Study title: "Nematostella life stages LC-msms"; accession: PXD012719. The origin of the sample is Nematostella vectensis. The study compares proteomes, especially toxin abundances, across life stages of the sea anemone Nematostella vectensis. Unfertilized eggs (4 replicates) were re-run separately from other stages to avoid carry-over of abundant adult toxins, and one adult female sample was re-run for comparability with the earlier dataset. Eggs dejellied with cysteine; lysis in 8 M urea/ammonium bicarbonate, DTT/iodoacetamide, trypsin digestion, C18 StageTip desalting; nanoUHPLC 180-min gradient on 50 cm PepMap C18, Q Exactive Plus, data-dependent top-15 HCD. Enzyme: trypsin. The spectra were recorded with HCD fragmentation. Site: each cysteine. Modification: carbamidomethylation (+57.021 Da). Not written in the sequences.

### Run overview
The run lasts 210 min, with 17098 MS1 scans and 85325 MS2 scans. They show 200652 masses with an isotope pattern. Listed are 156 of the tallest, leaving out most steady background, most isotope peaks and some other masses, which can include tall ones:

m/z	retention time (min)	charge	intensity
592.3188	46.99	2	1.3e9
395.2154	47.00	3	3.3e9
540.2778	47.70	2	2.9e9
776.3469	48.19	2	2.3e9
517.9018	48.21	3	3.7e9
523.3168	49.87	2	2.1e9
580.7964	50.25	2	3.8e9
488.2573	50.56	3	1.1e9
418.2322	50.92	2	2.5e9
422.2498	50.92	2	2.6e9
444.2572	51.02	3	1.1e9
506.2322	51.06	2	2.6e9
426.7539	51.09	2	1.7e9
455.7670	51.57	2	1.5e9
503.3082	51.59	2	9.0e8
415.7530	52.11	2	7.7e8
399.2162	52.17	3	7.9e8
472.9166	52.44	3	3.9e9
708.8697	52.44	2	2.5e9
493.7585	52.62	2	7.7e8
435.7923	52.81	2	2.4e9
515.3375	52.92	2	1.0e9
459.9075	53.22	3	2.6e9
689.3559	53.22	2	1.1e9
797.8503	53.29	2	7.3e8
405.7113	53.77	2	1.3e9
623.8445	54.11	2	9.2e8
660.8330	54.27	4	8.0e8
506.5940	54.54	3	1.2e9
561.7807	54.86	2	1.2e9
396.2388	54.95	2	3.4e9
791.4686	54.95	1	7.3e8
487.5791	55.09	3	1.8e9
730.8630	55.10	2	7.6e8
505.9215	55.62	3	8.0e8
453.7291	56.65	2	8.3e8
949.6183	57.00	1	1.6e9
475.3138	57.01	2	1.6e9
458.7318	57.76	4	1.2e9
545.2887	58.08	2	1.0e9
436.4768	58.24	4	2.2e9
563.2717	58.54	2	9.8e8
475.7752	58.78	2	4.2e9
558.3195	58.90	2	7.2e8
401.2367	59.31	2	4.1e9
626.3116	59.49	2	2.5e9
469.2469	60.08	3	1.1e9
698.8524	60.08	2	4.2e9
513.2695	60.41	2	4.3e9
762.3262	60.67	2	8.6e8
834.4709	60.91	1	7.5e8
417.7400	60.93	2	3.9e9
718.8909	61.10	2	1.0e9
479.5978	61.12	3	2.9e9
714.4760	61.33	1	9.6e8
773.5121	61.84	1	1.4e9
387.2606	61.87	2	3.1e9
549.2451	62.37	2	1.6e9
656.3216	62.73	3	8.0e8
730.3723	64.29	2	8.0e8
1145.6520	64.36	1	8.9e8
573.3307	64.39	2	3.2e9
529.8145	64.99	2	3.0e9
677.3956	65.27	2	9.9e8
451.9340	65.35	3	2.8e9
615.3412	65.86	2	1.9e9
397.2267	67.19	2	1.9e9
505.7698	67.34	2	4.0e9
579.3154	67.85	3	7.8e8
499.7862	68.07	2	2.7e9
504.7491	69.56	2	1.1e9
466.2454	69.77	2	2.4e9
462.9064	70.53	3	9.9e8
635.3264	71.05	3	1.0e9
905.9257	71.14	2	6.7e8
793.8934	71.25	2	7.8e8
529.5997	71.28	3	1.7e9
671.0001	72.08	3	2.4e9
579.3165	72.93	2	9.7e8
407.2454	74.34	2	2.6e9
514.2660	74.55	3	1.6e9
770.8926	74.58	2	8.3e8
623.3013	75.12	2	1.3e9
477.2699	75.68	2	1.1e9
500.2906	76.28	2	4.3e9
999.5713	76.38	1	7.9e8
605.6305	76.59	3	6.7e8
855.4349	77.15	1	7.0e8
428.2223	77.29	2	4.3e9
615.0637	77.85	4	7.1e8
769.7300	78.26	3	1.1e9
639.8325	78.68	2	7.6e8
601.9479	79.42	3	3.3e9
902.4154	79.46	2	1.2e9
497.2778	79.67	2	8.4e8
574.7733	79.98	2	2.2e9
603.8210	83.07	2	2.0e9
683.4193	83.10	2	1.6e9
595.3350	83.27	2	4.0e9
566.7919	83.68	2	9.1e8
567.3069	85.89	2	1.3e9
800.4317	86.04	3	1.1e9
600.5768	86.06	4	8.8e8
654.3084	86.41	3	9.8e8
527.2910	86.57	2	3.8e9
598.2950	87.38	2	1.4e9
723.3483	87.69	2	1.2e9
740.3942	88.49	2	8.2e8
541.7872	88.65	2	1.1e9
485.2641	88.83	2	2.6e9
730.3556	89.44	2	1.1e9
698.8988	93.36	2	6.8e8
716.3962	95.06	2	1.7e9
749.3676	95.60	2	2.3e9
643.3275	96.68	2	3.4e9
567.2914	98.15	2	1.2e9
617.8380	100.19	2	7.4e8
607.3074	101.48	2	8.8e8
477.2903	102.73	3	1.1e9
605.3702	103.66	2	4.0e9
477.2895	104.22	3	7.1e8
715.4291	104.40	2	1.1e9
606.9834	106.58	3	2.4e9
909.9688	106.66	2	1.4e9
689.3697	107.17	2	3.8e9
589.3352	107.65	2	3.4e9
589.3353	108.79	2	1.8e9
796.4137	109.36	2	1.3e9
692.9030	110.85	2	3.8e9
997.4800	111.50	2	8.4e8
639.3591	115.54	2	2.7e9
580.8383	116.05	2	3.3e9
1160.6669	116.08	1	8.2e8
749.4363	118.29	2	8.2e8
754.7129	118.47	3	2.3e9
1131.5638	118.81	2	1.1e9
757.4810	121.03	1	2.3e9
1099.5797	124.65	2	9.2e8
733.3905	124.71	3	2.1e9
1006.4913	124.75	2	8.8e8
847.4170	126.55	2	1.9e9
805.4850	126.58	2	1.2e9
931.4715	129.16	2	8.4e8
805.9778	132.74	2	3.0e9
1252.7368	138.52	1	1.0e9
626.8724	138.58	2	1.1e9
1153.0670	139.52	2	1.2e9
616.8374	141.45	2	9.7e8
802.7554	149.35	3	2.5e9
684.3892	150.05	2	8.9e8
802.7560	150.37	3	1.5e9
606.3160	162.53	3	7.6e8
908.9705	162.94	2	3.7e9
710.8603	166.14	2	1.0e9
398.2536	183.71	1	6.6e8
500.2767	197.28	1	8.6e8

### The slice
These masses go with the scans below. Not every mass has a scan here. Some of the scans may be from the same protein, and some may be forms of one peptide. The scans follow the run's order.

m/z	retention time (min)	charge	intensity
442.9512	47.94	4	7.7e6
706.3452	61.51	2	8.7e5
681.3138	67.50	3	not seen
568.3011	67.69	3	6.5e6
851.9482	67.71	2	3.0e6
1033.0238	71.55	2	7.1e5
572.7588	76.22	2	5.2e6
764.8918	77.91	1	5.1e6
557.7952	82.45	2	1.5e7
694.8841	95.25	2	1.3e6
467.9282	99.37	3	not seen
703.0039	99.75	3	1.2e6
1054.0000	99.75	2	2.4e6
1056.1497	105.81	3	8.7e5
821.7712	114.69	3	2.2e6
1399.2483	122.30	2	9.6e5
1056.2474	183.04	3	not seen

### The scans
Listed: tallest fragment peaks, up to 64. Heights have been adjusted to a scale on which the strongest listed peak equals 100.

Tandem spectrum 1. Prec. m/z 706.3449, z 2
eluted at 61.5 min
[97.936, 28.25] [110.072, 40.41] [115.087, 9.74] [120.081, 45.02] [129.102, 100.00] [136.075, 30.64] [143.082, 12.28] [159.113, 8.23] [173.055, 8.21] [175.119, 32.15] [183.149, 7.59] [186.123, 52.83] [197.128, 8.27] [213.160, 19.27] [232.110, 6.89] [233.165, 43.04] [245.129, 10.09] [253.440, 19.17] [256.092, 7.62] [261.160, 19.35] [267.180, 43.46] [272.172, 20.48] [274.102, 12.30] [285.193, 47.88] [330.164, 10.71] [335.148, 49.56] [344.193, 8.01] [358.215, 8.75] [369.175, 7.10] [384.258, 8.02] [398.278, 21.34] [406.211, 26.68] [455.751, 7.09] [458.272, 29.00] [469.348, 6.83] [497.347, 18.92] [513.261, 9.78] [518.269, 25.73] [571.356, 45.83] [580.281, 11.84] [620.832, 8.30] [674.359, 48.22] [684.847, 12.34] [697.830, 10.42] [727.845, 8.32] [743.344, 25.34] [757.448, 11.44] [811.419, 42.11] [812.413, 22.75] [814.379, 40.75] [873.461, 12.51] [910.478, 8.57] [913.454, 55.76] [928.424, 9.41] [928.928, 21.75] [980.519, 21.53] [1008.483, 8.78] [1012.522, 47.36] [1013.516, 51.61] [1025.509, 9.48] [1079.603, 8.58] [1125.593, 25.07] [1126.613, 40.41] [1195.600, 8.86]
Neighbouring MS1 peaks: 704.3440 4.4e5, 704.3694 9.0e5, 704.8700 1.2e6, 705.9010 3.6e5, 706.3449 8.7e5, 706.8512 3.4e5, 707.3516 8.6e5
Ions assigned: 175.119 y1; 518.269 y6; 674.359 y8; 811.419 y9; 406.211 y9++; 910.478 y10; 455.751 y10++; 1025.509 y11; 513.261 y11++; 173.055 b1; 274.102 b2; 1008.483 y11-NH3; 256.092 b2-H2O; 369.175 b3-H2O; 697.830 precursor-NH3++; 330.164 internal TID; 110.072 Imm-H
Ranked matches:
1. (carb)-ETIDVHGVGAGGTR (fair)
Source protein: 5-aminolevulinate synthase (NEMVEDRAFT_v1g90289, A7RQQ4), if the peptide is right

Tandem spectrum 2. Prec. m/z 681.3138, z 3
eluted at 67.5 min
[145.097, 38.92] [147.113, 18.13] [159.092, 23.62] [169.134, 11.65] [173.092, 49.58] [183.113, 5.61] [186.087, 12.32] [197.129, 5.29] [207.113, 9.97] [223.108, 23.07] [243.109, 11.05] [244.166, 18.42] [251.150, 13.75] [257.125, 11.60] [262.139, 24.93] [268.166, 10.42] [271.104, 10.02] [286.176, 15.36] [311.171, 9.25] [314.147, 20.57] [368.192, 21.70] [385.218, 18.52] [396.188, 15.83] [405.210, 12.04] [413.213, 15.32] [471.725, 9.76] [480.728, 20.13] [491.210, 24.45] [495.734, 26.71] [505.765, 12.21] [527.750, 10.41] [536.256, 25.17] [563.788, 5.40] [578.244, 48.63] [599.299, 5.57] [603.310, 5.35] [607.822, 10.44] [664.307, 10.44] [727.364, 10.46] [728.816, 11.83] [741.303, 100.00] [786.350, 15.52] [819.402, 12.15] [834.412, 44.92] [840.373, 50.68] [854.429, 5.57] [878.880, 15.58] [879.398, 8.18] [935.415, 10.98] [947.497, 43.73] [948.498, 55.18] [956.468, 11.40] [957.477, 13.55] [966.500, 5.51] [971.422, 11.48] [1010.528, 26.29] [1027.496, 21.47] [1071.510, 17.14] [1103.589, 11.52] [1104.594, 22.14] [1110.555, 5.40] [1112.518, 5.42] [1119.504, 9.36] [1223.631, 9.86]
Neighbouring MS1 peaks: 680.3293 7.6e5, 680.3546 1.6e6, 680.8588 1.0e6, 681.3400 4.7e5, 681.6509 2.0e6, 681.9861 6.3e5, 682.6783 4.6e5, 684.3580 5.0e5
Ions assigned: 147.113 y1; 262.139 y2; 491.210 y5; 578.244 y6; 741.303 y7; 840.373 y8; 971.422 y9; 728.816 y13++; 878.880 y15++; 935.415 y16++; 173.092 b2; 286.176 b3; 957.477 b8; 1071.510 b9; 536.256 b9++; 268.166 b3-H2O; 413.213 b7-H2O++; 527.750 b9-NH3++; 145.097 a2; 159.092 Imm-W
Ranked matches:
1. TALWNKENNMVYSGGDDK (firm)
Source protein: Serine-threonine kinase receptor-associated protein (NEMVEDRAFT_v1g13494, A7SV44)

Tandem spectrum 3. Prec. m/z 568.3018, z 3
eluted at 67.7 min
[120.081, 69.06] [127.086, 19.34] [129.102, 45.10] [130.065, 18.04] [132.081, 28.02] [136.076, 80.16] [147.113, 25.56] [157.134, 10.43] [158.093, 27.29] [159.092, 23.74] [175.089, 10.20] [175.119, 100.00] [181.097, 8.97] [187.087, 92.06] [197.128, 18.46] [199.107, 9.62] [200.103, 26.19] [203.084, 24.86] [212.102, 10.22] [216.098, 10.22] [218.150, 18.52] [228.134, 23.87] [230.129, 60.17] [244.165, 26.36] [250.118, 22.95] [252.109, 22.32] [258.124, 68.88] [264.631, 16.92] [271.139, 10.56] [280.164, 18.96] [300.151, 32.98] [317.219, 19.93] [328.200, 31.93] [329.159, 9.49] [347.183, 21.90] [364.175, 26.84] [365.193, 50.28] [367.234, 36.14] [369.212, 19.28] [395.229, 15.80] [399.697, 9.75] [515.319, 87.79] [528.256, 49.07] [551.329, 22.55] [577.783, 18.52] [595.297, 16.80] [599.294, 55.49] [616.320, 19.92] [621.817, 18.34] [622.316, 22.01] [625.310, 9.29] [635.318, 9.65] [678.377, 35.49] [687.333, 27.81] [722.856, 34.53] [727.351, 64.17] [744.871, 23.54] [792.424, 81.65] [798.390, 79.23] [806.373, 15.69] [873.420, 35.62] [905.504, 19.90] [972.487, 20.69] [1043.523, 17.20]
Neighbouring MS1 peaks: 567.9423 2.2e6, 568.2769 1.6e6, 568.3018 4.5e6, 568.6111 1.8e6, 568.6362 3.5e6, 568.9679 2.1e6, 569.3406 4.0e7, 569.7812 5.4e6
Ions assigned: 147.113 y1; 218.150 y2; 317.219 y3; 515.319 y5; 678.377 y6; 792.424 y7; 905.504 y8; 252.109 b2; 365.193 b3; 528.256 b4; 264.631 b4++; 599.294 b5; 300.151 b5++; 727.351 b6; 364.175 b6++; 798.390 b7; 399.697 b7++; 129.102 y1-H2O; 347.183 b3-H2O; 271.139 internal AQA; 369.212 internal PTVA; 136.076 Imm-Y
Ranked matches:
1. HNIYAQAINYPTVAK (firm)
Source protein: 5-aminolevulinate synthase (NEMVEDRAFT_v1g90289, A7RQQ4)

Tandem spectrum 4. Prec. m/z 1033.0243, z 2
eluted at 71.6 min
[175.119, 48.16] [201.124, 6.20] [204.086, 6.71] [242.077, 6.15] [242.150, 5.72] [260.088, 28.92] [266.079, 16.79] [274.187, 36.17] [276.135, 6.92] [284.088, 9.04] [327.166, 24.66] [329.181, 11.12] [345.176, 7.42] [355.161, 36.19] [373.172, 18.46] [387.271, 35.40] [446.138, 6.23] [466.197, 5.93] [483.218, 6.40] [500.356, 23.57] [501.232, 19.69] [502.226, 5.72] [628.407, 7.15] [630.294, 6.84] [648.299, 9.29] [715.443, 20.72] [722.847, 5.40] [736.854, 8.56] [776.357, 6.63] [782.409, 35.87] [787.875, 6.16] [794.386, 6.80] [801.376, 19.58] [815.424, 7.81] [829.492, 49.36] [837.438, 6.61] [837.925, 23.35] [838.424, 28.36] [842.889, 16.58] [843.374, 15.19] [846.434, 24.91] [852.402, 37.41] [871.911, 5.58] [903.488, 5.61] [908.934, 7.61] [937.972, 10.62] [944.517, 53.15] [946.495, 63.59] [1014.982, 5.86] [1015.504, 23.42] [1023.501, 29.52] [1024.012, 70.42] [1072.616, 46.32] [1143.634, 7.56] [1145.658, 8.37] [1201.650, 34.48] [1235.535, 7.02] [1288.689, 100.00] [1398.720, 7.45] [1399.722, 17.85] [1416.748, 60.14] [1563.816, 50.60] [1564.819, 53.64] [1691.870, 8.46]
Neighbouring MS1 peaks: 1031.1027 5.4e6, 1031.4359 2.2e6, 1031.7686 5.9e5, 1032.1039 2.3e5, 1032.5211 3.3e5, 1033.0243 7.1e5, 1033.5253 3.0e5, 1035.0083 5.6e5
Ions assigned: 175.119 y1; 274.187 y2; 387.271 y3; 500.356 y4; 628.407 y5; 715.443 y6; 829.492 y7; 944.517 y8; 1072.616 y9; 1201.650 y10; 1288.689 y11; 1416.748 y12; 1563.816 y13; 782.409 y13++; 1691.870 y14; 846.434 y14++; 946.495 y16++; 260.088 b3; 373.172 b4; 501.232 b5; 648.299 b6; 776.357 b7; 1398.720 y12-H2O; 1399.722 y12-NH3; 837.438 y14-H2O++; 837.925 y14-NH3++; 937.972 y16-NH3++; 242.077 b3-H2O; 355.161 b4-H2O; 483.218 b5-H2O; 630.294 b6-H2O; 345.176 a4; 1023.501 precursor-H2O++; 1024.012 precursor-NH3++; 201.124 internal SL; 242.150 internal LQ; 276.135 internal QF; 329.181 internal SLQ; 838.424 y14-NH3++ isotope; 1564.819 y13 isotope
Ranked matches:
1. GDSLQFQSEKDNSQLIVR with an M+1 precursor (firm)
Source protein: Uncharacterized protein (NEMVEDRAFT_v1g248027, A7SXZ9)

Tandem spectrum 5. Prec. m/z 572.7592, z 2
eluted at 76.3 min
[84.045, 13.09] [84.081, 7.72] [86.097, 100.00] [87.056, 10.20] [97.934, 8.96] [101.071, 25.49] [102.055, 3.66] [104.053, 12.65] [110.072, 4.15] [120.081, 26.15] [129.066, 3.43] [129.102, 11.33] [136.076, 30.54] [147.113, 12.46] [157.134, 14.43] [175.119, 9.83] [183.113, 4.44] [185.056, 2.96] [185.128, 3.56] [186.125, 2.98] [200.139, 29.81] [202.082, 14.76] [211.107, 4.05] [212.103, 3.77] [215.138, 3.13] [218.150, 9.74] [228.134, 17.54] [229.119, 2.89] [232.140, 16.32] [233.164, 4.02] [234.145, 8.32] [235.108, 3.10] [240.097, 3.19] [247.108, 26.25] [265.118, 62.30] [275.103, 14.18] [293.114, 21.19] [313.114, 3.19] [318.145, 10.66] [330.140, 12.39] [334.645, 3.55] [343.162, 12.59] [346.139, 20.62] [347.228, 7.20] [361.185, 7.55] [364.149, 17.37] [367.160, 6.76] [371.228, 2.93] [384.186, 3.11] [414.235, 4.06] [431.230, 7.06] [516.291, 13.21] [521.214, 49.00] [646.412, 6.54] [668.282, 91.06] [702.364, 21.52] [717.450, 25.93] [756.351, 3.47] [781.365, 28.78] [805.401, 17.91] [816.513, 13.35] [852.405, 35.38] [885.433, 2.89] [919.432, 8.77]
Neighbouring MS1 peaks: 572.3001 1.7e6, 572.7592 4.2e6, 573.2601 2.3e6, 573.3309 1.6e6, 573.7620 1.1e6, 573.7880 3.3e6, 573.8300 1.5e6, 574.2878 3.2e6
Ions assigned: 175.119 y1; 232.140 y2; 361.185 y3; 521.214 y4; 668.282 y5; 334.645 y5++; 781.365 y6; 852.405 y7; 293.114 b2; 364.149 b3; 275.103 b2-H2O; 346.139 b3-H2O; 102.055 a1; 265.118 a2; 157.134 internal AL-CO; 185.128 internal AL; 235.108 internal YA; 84.045 Imm-E-H2O; 86.097 Imm-L/I; 120.081 Imm-F; 136.076 Imm-Y
Ranked matches:
1. EYALFCEGR (firm)
Source protein: Uncharacterized protein (NEMVEDRAFT_v1g248027, A7SXZ9)

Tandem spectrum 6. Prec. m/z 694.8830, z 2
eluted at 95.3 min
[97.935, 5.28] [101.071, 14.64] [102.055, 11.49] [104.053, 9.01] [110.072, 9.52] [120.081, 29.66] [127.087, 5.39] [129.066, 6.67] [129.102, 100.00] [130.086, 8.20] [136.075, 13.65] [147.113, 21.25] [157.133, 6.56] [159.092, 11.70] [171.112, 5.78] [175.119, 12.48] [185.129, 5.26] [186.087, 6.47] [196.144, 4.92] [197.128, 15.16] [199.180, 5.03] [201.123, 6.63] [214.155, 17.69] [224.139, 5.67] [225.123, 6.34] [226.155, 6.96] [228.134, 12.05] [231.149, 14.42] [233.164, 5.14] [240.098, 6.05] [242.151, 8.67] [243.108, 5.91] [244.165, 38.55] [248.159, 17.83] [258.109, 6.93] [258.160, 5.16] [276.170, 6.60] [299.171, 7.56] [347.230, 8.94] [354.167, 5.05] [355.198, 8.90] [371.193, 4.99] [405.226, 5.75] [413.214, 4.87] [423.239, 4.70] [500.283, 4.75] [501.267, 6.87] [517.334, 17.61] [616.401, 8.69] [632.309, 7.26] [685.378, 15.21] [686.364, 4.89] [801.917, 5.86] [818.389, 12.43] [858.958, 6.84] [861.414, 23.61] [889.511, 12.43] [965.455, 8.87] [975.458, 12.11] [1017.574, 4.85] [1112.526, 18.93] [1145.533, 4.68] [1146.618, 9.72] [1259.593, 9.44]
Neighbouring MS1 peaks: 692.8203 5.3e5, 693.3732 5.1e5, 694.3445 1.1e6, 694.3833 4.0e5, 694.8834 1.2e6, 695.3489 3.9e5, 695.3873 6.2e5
Ions assigned: 147.113 y1; 248.159 y2; 347.230 y3; 517.334 y5; 616.401 y6; 889.511 y8; 1017.574 y9; 1146.618 y10; 242.151 b2; 371.193 b3; 129.102 y1-H2O; 130.086 y1-NH3; 500.283 y9-H2O++; 224.139 b2-H2O; 225.123 b2-NH3; 354.167 b3-NH3; 101.071 a1; 214.155 a2; 685.378 precursor-H2O++; 102.055 Imm-E; 159.092 Imm-W
Ranked matches:
1. QLEQSWVGLVTK with an M+1 precursor (firm)
Source protein: Pre-mRNA-splicing factor SPF27 (NEMVEDRAFT_v1g168072, A7S9N3)

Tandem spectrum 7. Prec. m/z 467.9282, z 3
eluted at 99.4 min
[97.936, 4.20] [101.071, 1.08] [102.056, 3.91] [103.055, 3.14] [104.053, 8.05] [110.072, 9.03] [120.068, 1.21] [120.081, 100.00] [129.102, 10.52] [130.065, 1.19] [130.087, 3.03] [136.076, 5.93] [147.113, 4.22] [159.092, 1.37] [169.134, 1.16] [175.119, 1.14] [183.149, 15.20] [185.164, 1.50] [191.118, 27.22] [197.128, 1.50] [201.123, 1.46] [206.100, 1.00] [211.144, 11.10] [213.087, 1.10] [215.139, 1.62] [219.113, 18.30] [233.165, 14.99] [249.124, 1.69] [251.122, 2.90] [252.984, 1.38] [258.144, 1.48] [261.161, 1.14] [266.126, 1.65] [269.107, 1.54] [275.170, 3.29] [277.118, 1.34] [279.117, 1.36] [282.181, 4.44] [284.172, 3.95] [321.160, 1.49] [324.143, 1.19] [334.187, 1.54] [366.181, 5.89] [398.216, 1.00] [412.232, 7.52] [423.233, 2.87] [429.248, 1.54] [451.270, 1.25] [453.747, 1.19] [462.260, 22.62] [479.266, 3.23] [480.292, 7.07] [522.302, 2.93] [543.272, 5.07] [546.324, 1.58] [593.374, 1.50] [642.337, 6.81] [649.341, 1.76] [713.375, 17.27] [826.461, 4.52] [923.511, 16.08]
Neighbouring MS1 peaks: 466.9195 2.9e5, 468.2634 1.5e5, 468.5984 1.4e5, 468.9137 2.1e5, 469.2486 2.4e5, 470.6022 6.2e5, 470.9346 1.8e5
Ions assigned: 147.113 y1; 275.170 y2; 412.232 y3; 543.272 y4; 642.337 y5; 713.375 y6; 826.461 y7; 923.511 y8; 462.260 y8++; 219.113 b2; 366.181 b3; 479.266 b4; 129.102 y1-H2O; 130.087 y1-NH3; 258.144 y2-NH3; 453.747 y8-NH3++; 191.118 a2; 451.270 a4; 183.149 internal IP-CO; 211.144 internal IP; 233.165 internal FI-CO; 261.161 internal FI; 266.126 internal HQ; 269.107 internal MH; 282.181 internal PLA; 429.248 internal AFIP; 101.071 Imm-Q; 104.053 Imm-M; 110.072 Imm-H; 120.081 Imm-F
Ranked matches:
1. FAFIPLAVMHQK (firm)
Source protein: Huntingtin (NEMVEDRAFT_v1g196942, A7RGU1)

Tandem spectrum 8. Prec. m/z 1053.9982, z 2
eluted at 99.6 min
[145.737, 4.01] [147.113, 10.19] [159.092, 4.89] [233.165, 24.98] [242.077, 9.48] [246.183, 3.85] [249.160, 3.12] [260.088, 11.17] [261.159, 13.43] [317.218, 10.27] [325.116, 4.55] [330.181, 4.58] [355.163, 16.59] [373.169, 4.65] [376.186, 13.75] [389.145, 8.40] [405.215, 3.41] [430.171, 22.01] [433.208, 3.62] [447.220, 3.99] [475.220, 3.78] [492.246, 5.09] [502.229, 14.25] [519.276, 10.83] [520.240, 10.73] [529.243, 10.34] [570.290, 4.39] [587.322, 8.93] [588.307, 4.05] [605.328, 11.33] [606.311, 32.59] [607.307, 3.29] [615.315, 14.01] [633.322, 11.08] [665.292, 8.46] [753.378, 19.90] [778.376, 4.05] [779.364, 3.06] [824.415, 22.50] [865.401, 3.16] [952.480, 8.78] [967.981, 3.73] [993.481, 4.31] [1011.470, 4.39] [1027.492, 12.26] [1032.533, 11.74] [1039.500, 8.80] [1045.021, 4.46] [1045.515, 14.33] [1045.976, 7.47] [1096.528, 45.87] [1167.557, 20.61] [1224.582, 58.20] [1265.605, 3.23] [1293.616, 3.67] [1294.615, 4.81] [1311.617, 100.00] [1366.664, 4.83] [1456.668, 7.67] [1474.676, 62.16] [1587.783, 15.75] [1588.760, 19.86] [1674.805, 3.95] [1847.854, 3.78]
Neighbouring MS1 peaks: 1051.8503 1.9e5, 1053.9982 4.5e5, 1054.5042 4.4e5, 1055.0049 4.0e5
Ions assigned: 147.113 y1; 246.183 y2; 317.218 y3; 519.276 y5; 606.311 y6; 753.378 y7; 824.415 y8; 952.480 y9; 1039.500 y10; 1096.528 y11; 1167.557 y12; 1224.582 y13; 1311.617 y14; 1474.676 y15; 1587.783 y16; 1674.805 y17; 261.159 b2; 376.186 b3; 433.208 b4; 520.240 b5; 633.322 b6; 1011.470 b10; 1293.616 y14-H2O; 1456.668 y15-H2O; 502.229 b5-H2O; 615.315 b6-H2O; 778.376 b7-H2O; 865.401 b8-H2O; 233.165 a2; 405.215 a4; 492.246 a5; 605.328 a6; 242.077 internal DGS-H2O; 260.088 internal DGS; 373.169 internal LDGS; 1294.615 y14-H2O isotope
Ranked matches:
1. FLDGSLYSGAGSQAFSSDAVK (firm)
Source protein: Uncharacterized protein (NEMVEDRAFT_v1g248027, A7SXZ9)

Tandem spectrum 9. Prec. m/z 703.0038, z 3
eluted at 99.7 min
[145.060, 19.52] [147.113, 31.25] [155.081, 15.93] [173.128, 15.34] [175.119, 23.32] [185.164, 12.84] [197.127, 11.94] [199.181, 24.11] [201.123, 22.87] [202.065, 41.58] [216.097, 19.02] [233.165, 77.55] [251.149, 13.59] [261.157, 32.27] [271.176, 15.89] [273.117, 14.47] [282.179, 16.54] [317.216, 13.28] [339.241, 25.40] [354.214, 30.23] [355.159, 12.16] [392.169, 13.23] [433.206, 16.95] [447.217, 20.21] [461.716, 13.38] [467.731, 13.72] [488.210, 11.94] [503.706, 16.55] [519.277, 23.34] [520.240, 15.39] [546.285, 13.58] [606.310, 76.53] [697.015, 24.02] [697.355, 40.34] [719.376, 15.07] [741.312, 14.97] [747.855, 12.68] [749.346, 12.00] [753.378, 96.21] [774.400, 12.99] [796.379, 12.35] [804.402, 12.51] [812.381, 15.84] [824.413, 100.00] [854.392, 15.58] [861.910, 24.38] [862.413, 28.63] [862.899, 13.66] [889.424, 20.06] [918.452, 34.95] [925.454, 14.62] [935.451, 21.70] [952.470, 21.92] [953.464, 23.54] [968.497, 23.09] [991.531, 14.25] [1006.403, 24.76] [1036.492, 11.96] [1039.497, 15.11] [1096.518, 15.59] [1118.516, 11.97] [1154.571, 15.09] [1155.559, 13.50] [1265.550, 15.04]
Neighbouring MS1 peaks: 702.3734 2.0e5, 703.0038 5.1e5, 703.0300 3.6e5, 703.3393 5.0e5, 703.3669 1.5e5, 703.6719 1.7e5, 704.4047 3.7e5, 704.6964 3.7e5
The same neutral mass as scan 8, at another charge and at about the same time. Recurring here: scan 8's y3, y5, y6, y7, y8, y9, y10 and y11.
Ions assigned: 147.113 y1; 317.216 y3; 519.277 y5; 606.310 y6; 753.378 y7; 824.413 y8; 952.470 y9; 1039.497 y10; 1096.518 y11; 261.157 b2; 433.206 b4; 520.240 b5; 796.379 b7; 935.451 y9-NH3; 467.731 y9-H2O++; 233.165 a2; 216.097 internal SGA; 273.117 internal GSQ
Ranked matches:
1. FLDGSLYSGAGSQAFSSDAVK (firm)
Source protein: Uncharacterized protein (NEMVEDRAFT_v1g248027, A7SXZ9)

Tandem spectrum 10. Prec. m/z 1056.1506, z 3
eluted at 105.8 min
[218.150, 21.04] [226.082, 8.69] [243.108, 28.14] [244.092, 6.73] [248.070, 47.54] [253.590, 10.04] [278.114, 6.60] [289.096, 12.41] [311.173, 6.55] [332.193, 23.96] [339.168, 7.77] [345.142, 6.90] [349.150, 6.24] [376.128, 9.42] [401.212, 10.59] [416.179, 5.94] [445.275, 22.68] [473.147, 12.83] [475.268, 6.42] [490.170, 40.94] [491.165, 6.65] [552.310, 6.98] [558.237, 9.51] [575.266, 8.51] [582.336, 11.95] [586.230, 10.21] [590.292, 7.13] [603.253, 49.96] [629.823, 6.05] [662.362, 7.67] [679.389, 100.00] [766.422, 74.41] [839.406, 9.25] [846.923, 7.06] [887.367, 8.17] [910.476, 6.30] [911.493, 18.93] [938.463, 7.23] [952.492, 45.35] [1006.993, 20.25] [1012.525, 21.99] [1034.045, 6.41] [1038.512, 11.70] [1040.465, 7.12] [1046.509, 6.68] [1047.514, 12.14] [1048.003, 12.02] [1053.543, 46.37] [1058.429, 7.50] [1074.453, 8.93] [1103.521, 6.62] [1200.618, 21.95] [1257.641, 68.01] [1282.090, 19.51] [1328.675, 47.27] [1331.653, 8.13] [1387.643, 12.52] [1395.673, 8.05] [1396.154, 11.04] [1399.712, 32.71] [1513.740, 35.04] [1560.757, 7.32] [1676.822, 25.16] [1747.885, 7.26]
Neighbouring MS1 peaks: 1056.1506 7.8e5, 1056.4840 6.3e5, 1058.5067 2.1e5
Ions assigned: 218.150 y2; 332.193 y3; 445.275 y4; 582.336 y5; 679.389 y6; 766.422 y7; 952.492 y8; 1053.543 y9; 1200.618 y10; 1257.641 y11; 1328.675 y12; 1399.712 y13; 1513.740 y14; 1676.822 y15; 938.463 y17++; 1046.509 y19++; 1282.090 y23++; 1395.673 y25++; 248.070 b2; 376.128 b3; 490.170 b4; 603.253 b5; 1074.453 b9; 662.362 y6-NH3; 473.147 b4-NH3; 586.230 b5-NH3; 226.082 internal EN-H2O; 243.108 internal QN; 244.092 internal EN; 278.114 internal YN; 289.096 internal CQ; 345.142 internal TDQ; 349.150 internal AYN; 416.179 internal TDQA
Ranked matches:
1. SCQNIDENITDQAYNAAGFTWSPHLNAK with an M+1 precursor (firm)
Source protein: Grh/CP2 DB domain-containing protein (NEMVEDRAFT_v1g95157, A7RVP2)

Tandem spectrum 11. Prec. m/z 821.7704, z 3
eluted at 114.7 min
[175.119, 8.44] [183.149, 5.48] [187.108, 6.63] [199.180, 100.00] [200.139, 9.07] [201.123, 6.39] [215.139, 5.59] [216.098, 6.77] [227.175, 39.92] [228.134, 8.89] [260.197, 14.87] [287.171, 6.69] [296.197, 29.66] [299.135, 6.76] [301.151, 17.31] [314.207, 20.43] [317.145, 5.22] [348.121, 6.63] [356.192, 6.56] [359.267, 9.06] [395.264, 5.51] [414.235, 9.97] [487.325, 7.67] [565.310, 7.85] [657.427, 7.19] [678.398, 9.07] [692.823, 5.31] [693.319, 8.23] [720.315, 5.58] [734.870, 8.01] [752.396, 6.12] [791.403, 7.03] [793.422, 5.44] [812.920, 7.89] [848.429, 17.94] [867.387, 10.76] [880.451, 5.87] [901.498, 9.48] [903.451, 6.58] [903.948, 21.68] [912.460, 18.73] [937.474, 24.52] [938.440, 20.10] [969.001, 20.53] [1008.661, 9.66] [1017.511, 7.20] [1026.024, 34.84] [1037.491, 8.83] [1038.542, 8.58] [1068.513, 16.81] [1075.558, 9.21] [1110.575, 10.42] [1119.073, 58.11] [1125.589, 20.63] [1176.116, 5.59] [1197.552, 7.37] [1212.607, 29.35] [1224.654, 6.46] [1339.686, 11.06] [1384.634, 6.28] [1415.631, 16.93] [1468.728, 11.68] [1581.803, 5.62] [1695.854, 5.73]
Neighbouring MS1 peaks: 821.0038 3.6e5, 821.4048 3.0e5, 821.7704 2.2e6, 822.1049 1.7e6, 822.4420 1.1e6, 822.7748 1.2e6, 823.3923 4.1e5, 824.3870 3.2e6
Ions assigned: 260.197 y2; 359.267 y3; 487.325 y4; 657.427 y6; 901.498 y8; 1125.589 y10; 1224.654 y11; 1339.686 y12; 1468.728 y13; 734.870 y13++; 1581.803 y14; 791.403 y14++; 1695.854 y15; 848.429 y15++; 912.460 y16++; 969.001 y17++; 1026.024 y18++; 1075.558 y19++; 1119.073 y20++; 227.175 b2; 314.207 b3; 903.948 b16++; 903.451 y16-H2O++; 1017.511 y18-NH3++; 296.197 b3-H2O; 395.264 b4-H2O; 199.180 a2; 187.108 internal SV; 200.139 internal NL-CO; 201.123 internal IS; 228.134 internal NL; 301.151 internal SVN; 356.192 internal NLQ; 414.235 internal ISVN
Ranked matches:
1. IISVNLQNLEDVSHEDAVQVLK (good)
Source protein: PDZ domain-containing protein (NEMVEDRAFT_v1g34458, A7RR65)

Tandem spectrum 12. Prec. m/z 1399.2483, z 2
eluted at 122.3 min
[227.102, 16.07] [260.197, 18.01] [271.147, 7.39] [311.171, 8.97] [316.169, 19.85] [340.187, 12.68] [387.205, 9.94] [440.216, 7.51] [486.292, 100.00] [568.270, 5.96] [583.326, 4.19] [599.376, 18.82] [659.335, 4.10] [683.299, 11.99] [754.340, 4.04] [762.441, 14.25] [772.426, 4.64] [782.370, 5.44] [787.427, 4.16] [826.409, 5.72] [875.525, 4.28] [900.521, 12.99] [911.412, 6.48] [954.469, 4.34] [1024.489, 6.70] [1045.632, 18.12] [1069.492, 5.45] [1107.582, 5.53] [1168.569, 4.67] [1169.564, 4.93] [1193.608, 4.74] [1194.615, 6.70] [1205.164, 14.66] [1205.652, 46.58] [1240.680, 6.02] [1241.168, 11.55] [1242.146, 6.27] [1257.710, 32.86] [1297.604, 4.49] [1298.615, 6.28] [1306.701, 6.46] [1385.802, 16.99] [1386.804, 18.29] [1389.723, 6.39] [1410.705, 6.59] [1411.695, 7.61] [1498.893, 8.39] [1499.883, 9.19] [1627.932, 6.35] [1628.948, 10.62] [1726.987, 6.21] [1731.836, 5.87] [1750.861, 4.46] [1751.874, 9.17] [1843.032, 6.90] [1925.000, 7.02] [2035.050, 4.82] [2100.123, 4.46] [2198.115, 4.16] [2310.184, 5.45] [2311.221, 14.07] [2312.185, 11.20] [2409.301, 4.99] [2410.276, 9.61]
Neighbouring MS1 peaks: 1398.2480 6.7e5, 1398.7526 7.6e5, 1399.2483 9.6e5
Ions assigned: 260.197 y2; 486.292 y4; 599.376 y5; 762.441 y6; 875.525 y7; 1045.632 y9; 1257.710 y11; 1385.802 y12; 1498.893 y13; 1627.932 y14; 1726.987 y15; 2409.301 y21; 1205.164 y21++; 1240.680 y22++; 316.169 b3; 387.205 b4; 583.326 b6; 826.409 b8; 954.469 b9; 1069.492 b10; 1168.569 b11; 1297.604 b12; 1410.705 b13; 1750.861 b16; 2310.184 b21; 1389.723 precursor-NH3++; 227.102 internal PE; 311.171 internal PVN; 340.187 internal LPE; 440.216 internal PVNE; 568.270 internal PVNEQ; 659.335 internal PDGLIY; 683.299 internal PVNEQD; 1169.564 b11 isotope; 1298.615 b12 isotope; 1386.804 y12 isotope; 1628.948 y14 isotope; 1751.874 b16 isotope
Ranked matches:
1. ALMAPVNEQDVEIKPDGLIYLPEIK with an M+2 precursor (good)
Source protein: Uncharacterized protein (NEMVEDRAFT_v1g248027, A7SXZ9)

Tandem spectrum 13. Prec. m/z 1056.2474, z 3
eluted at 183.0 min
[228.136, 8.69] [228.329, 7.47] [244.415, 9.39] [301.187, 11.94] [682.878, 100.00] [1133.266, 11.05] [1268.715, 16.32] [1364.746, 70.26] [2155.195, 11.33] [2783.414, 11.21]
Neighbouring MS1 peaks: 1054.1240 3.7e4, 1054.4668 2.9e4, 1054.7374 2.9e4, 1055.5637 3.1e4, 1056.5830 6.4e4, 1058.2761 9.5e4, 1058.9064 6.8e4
Ions assigned: 2783.414 y27; 1364.746 b13; 682.878 b13++
Ranked matches:
1. LIRTLHGSADGSRVLLETFIATHALGTSTK with an M+1 precursor (tentative)
Source protein: Huntingtin (NEMVEDRAFT_v1g196942, A7RGU1), if the peptide is right

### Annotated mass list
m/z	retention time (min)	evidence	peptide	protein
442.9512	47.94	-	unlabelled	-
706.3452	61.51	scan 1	(carb)-ETIDVHGVGAGGTR (uncertain)	5-aminolevulinate synthase (A7RQQ4), if the peptide is right
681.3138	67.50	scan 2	TALWNKENNMVYSGGDDK	Serine-threonine kinase receptor-associated protein (A7SV44)
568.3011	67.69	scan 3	HNIYAQAINYPTVAK	5-aminolevulinate synthase (A7RQQ4)
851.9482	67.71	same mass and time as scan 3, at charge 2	HNIYAQAINYPTVAK	5-aminolevulinate synthase (A7RQQ4)
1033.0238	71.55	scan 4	GDSLQFQSEKDNSQLIVR with an M+1 precursor	Uncharacterized protein (A7SXZ9)
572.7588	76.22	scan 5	EYALFCEGR	Uncharacterized protein (A7SXZ9)
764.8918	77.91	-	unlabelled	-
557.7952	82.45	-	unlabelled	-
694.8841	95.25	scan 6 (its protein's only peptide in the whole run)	QLEQSWVGLVTK with an M+1 precursor	Pre-mRNA-splicing factor SPF27 (A7S9N3) (rests on one peptide)
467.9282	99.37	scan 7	FAFIPLAVMHQK	Huntingtin (A7RGU1)
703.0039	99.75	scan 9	FLDGSLYSGAGSQAFSSDAVK	Uncharacterized protein (A7SXZ9)
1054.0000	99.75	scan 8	FLDGSLYSGAGSQAFSSDAVK	Uncharacterized protein (A7SXZ9)
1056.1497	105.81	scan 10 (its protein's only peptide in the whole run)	SCQNIDENITDQAYNAAGFTWSPHLNAK with an M+1 precursor	Grh/CP2 DB domain-containing protein (A7RVP2) (rests on one peptide)
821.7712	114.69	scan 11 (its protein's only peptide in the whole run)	IISVNLQNLEDVSHEDAVQVLK	PDZ domain-containing protein (A7RR65) (rests on one peptide)
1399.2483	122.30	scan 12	ALMAPVNEQDVEIKPDGLIYLPEIK with an M+2 precursor	Uncharacterized protein (A7SXZ9)
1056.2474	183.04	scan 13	LIRTLHGSADGSRVLLETFIATHALGTSTK with an M+1 precursor (uncertain)	Huntingtin (A7RGU1), if the peptide is right

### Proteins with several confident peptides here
- Scans 4, 5, 8, 9 and 12: 4 peptides of Uncharacterized protein (NEMVEDRAFT_v1g248027, A7SXZ9). These scans cover residues 66-111 and 131-157 of its 288 residues.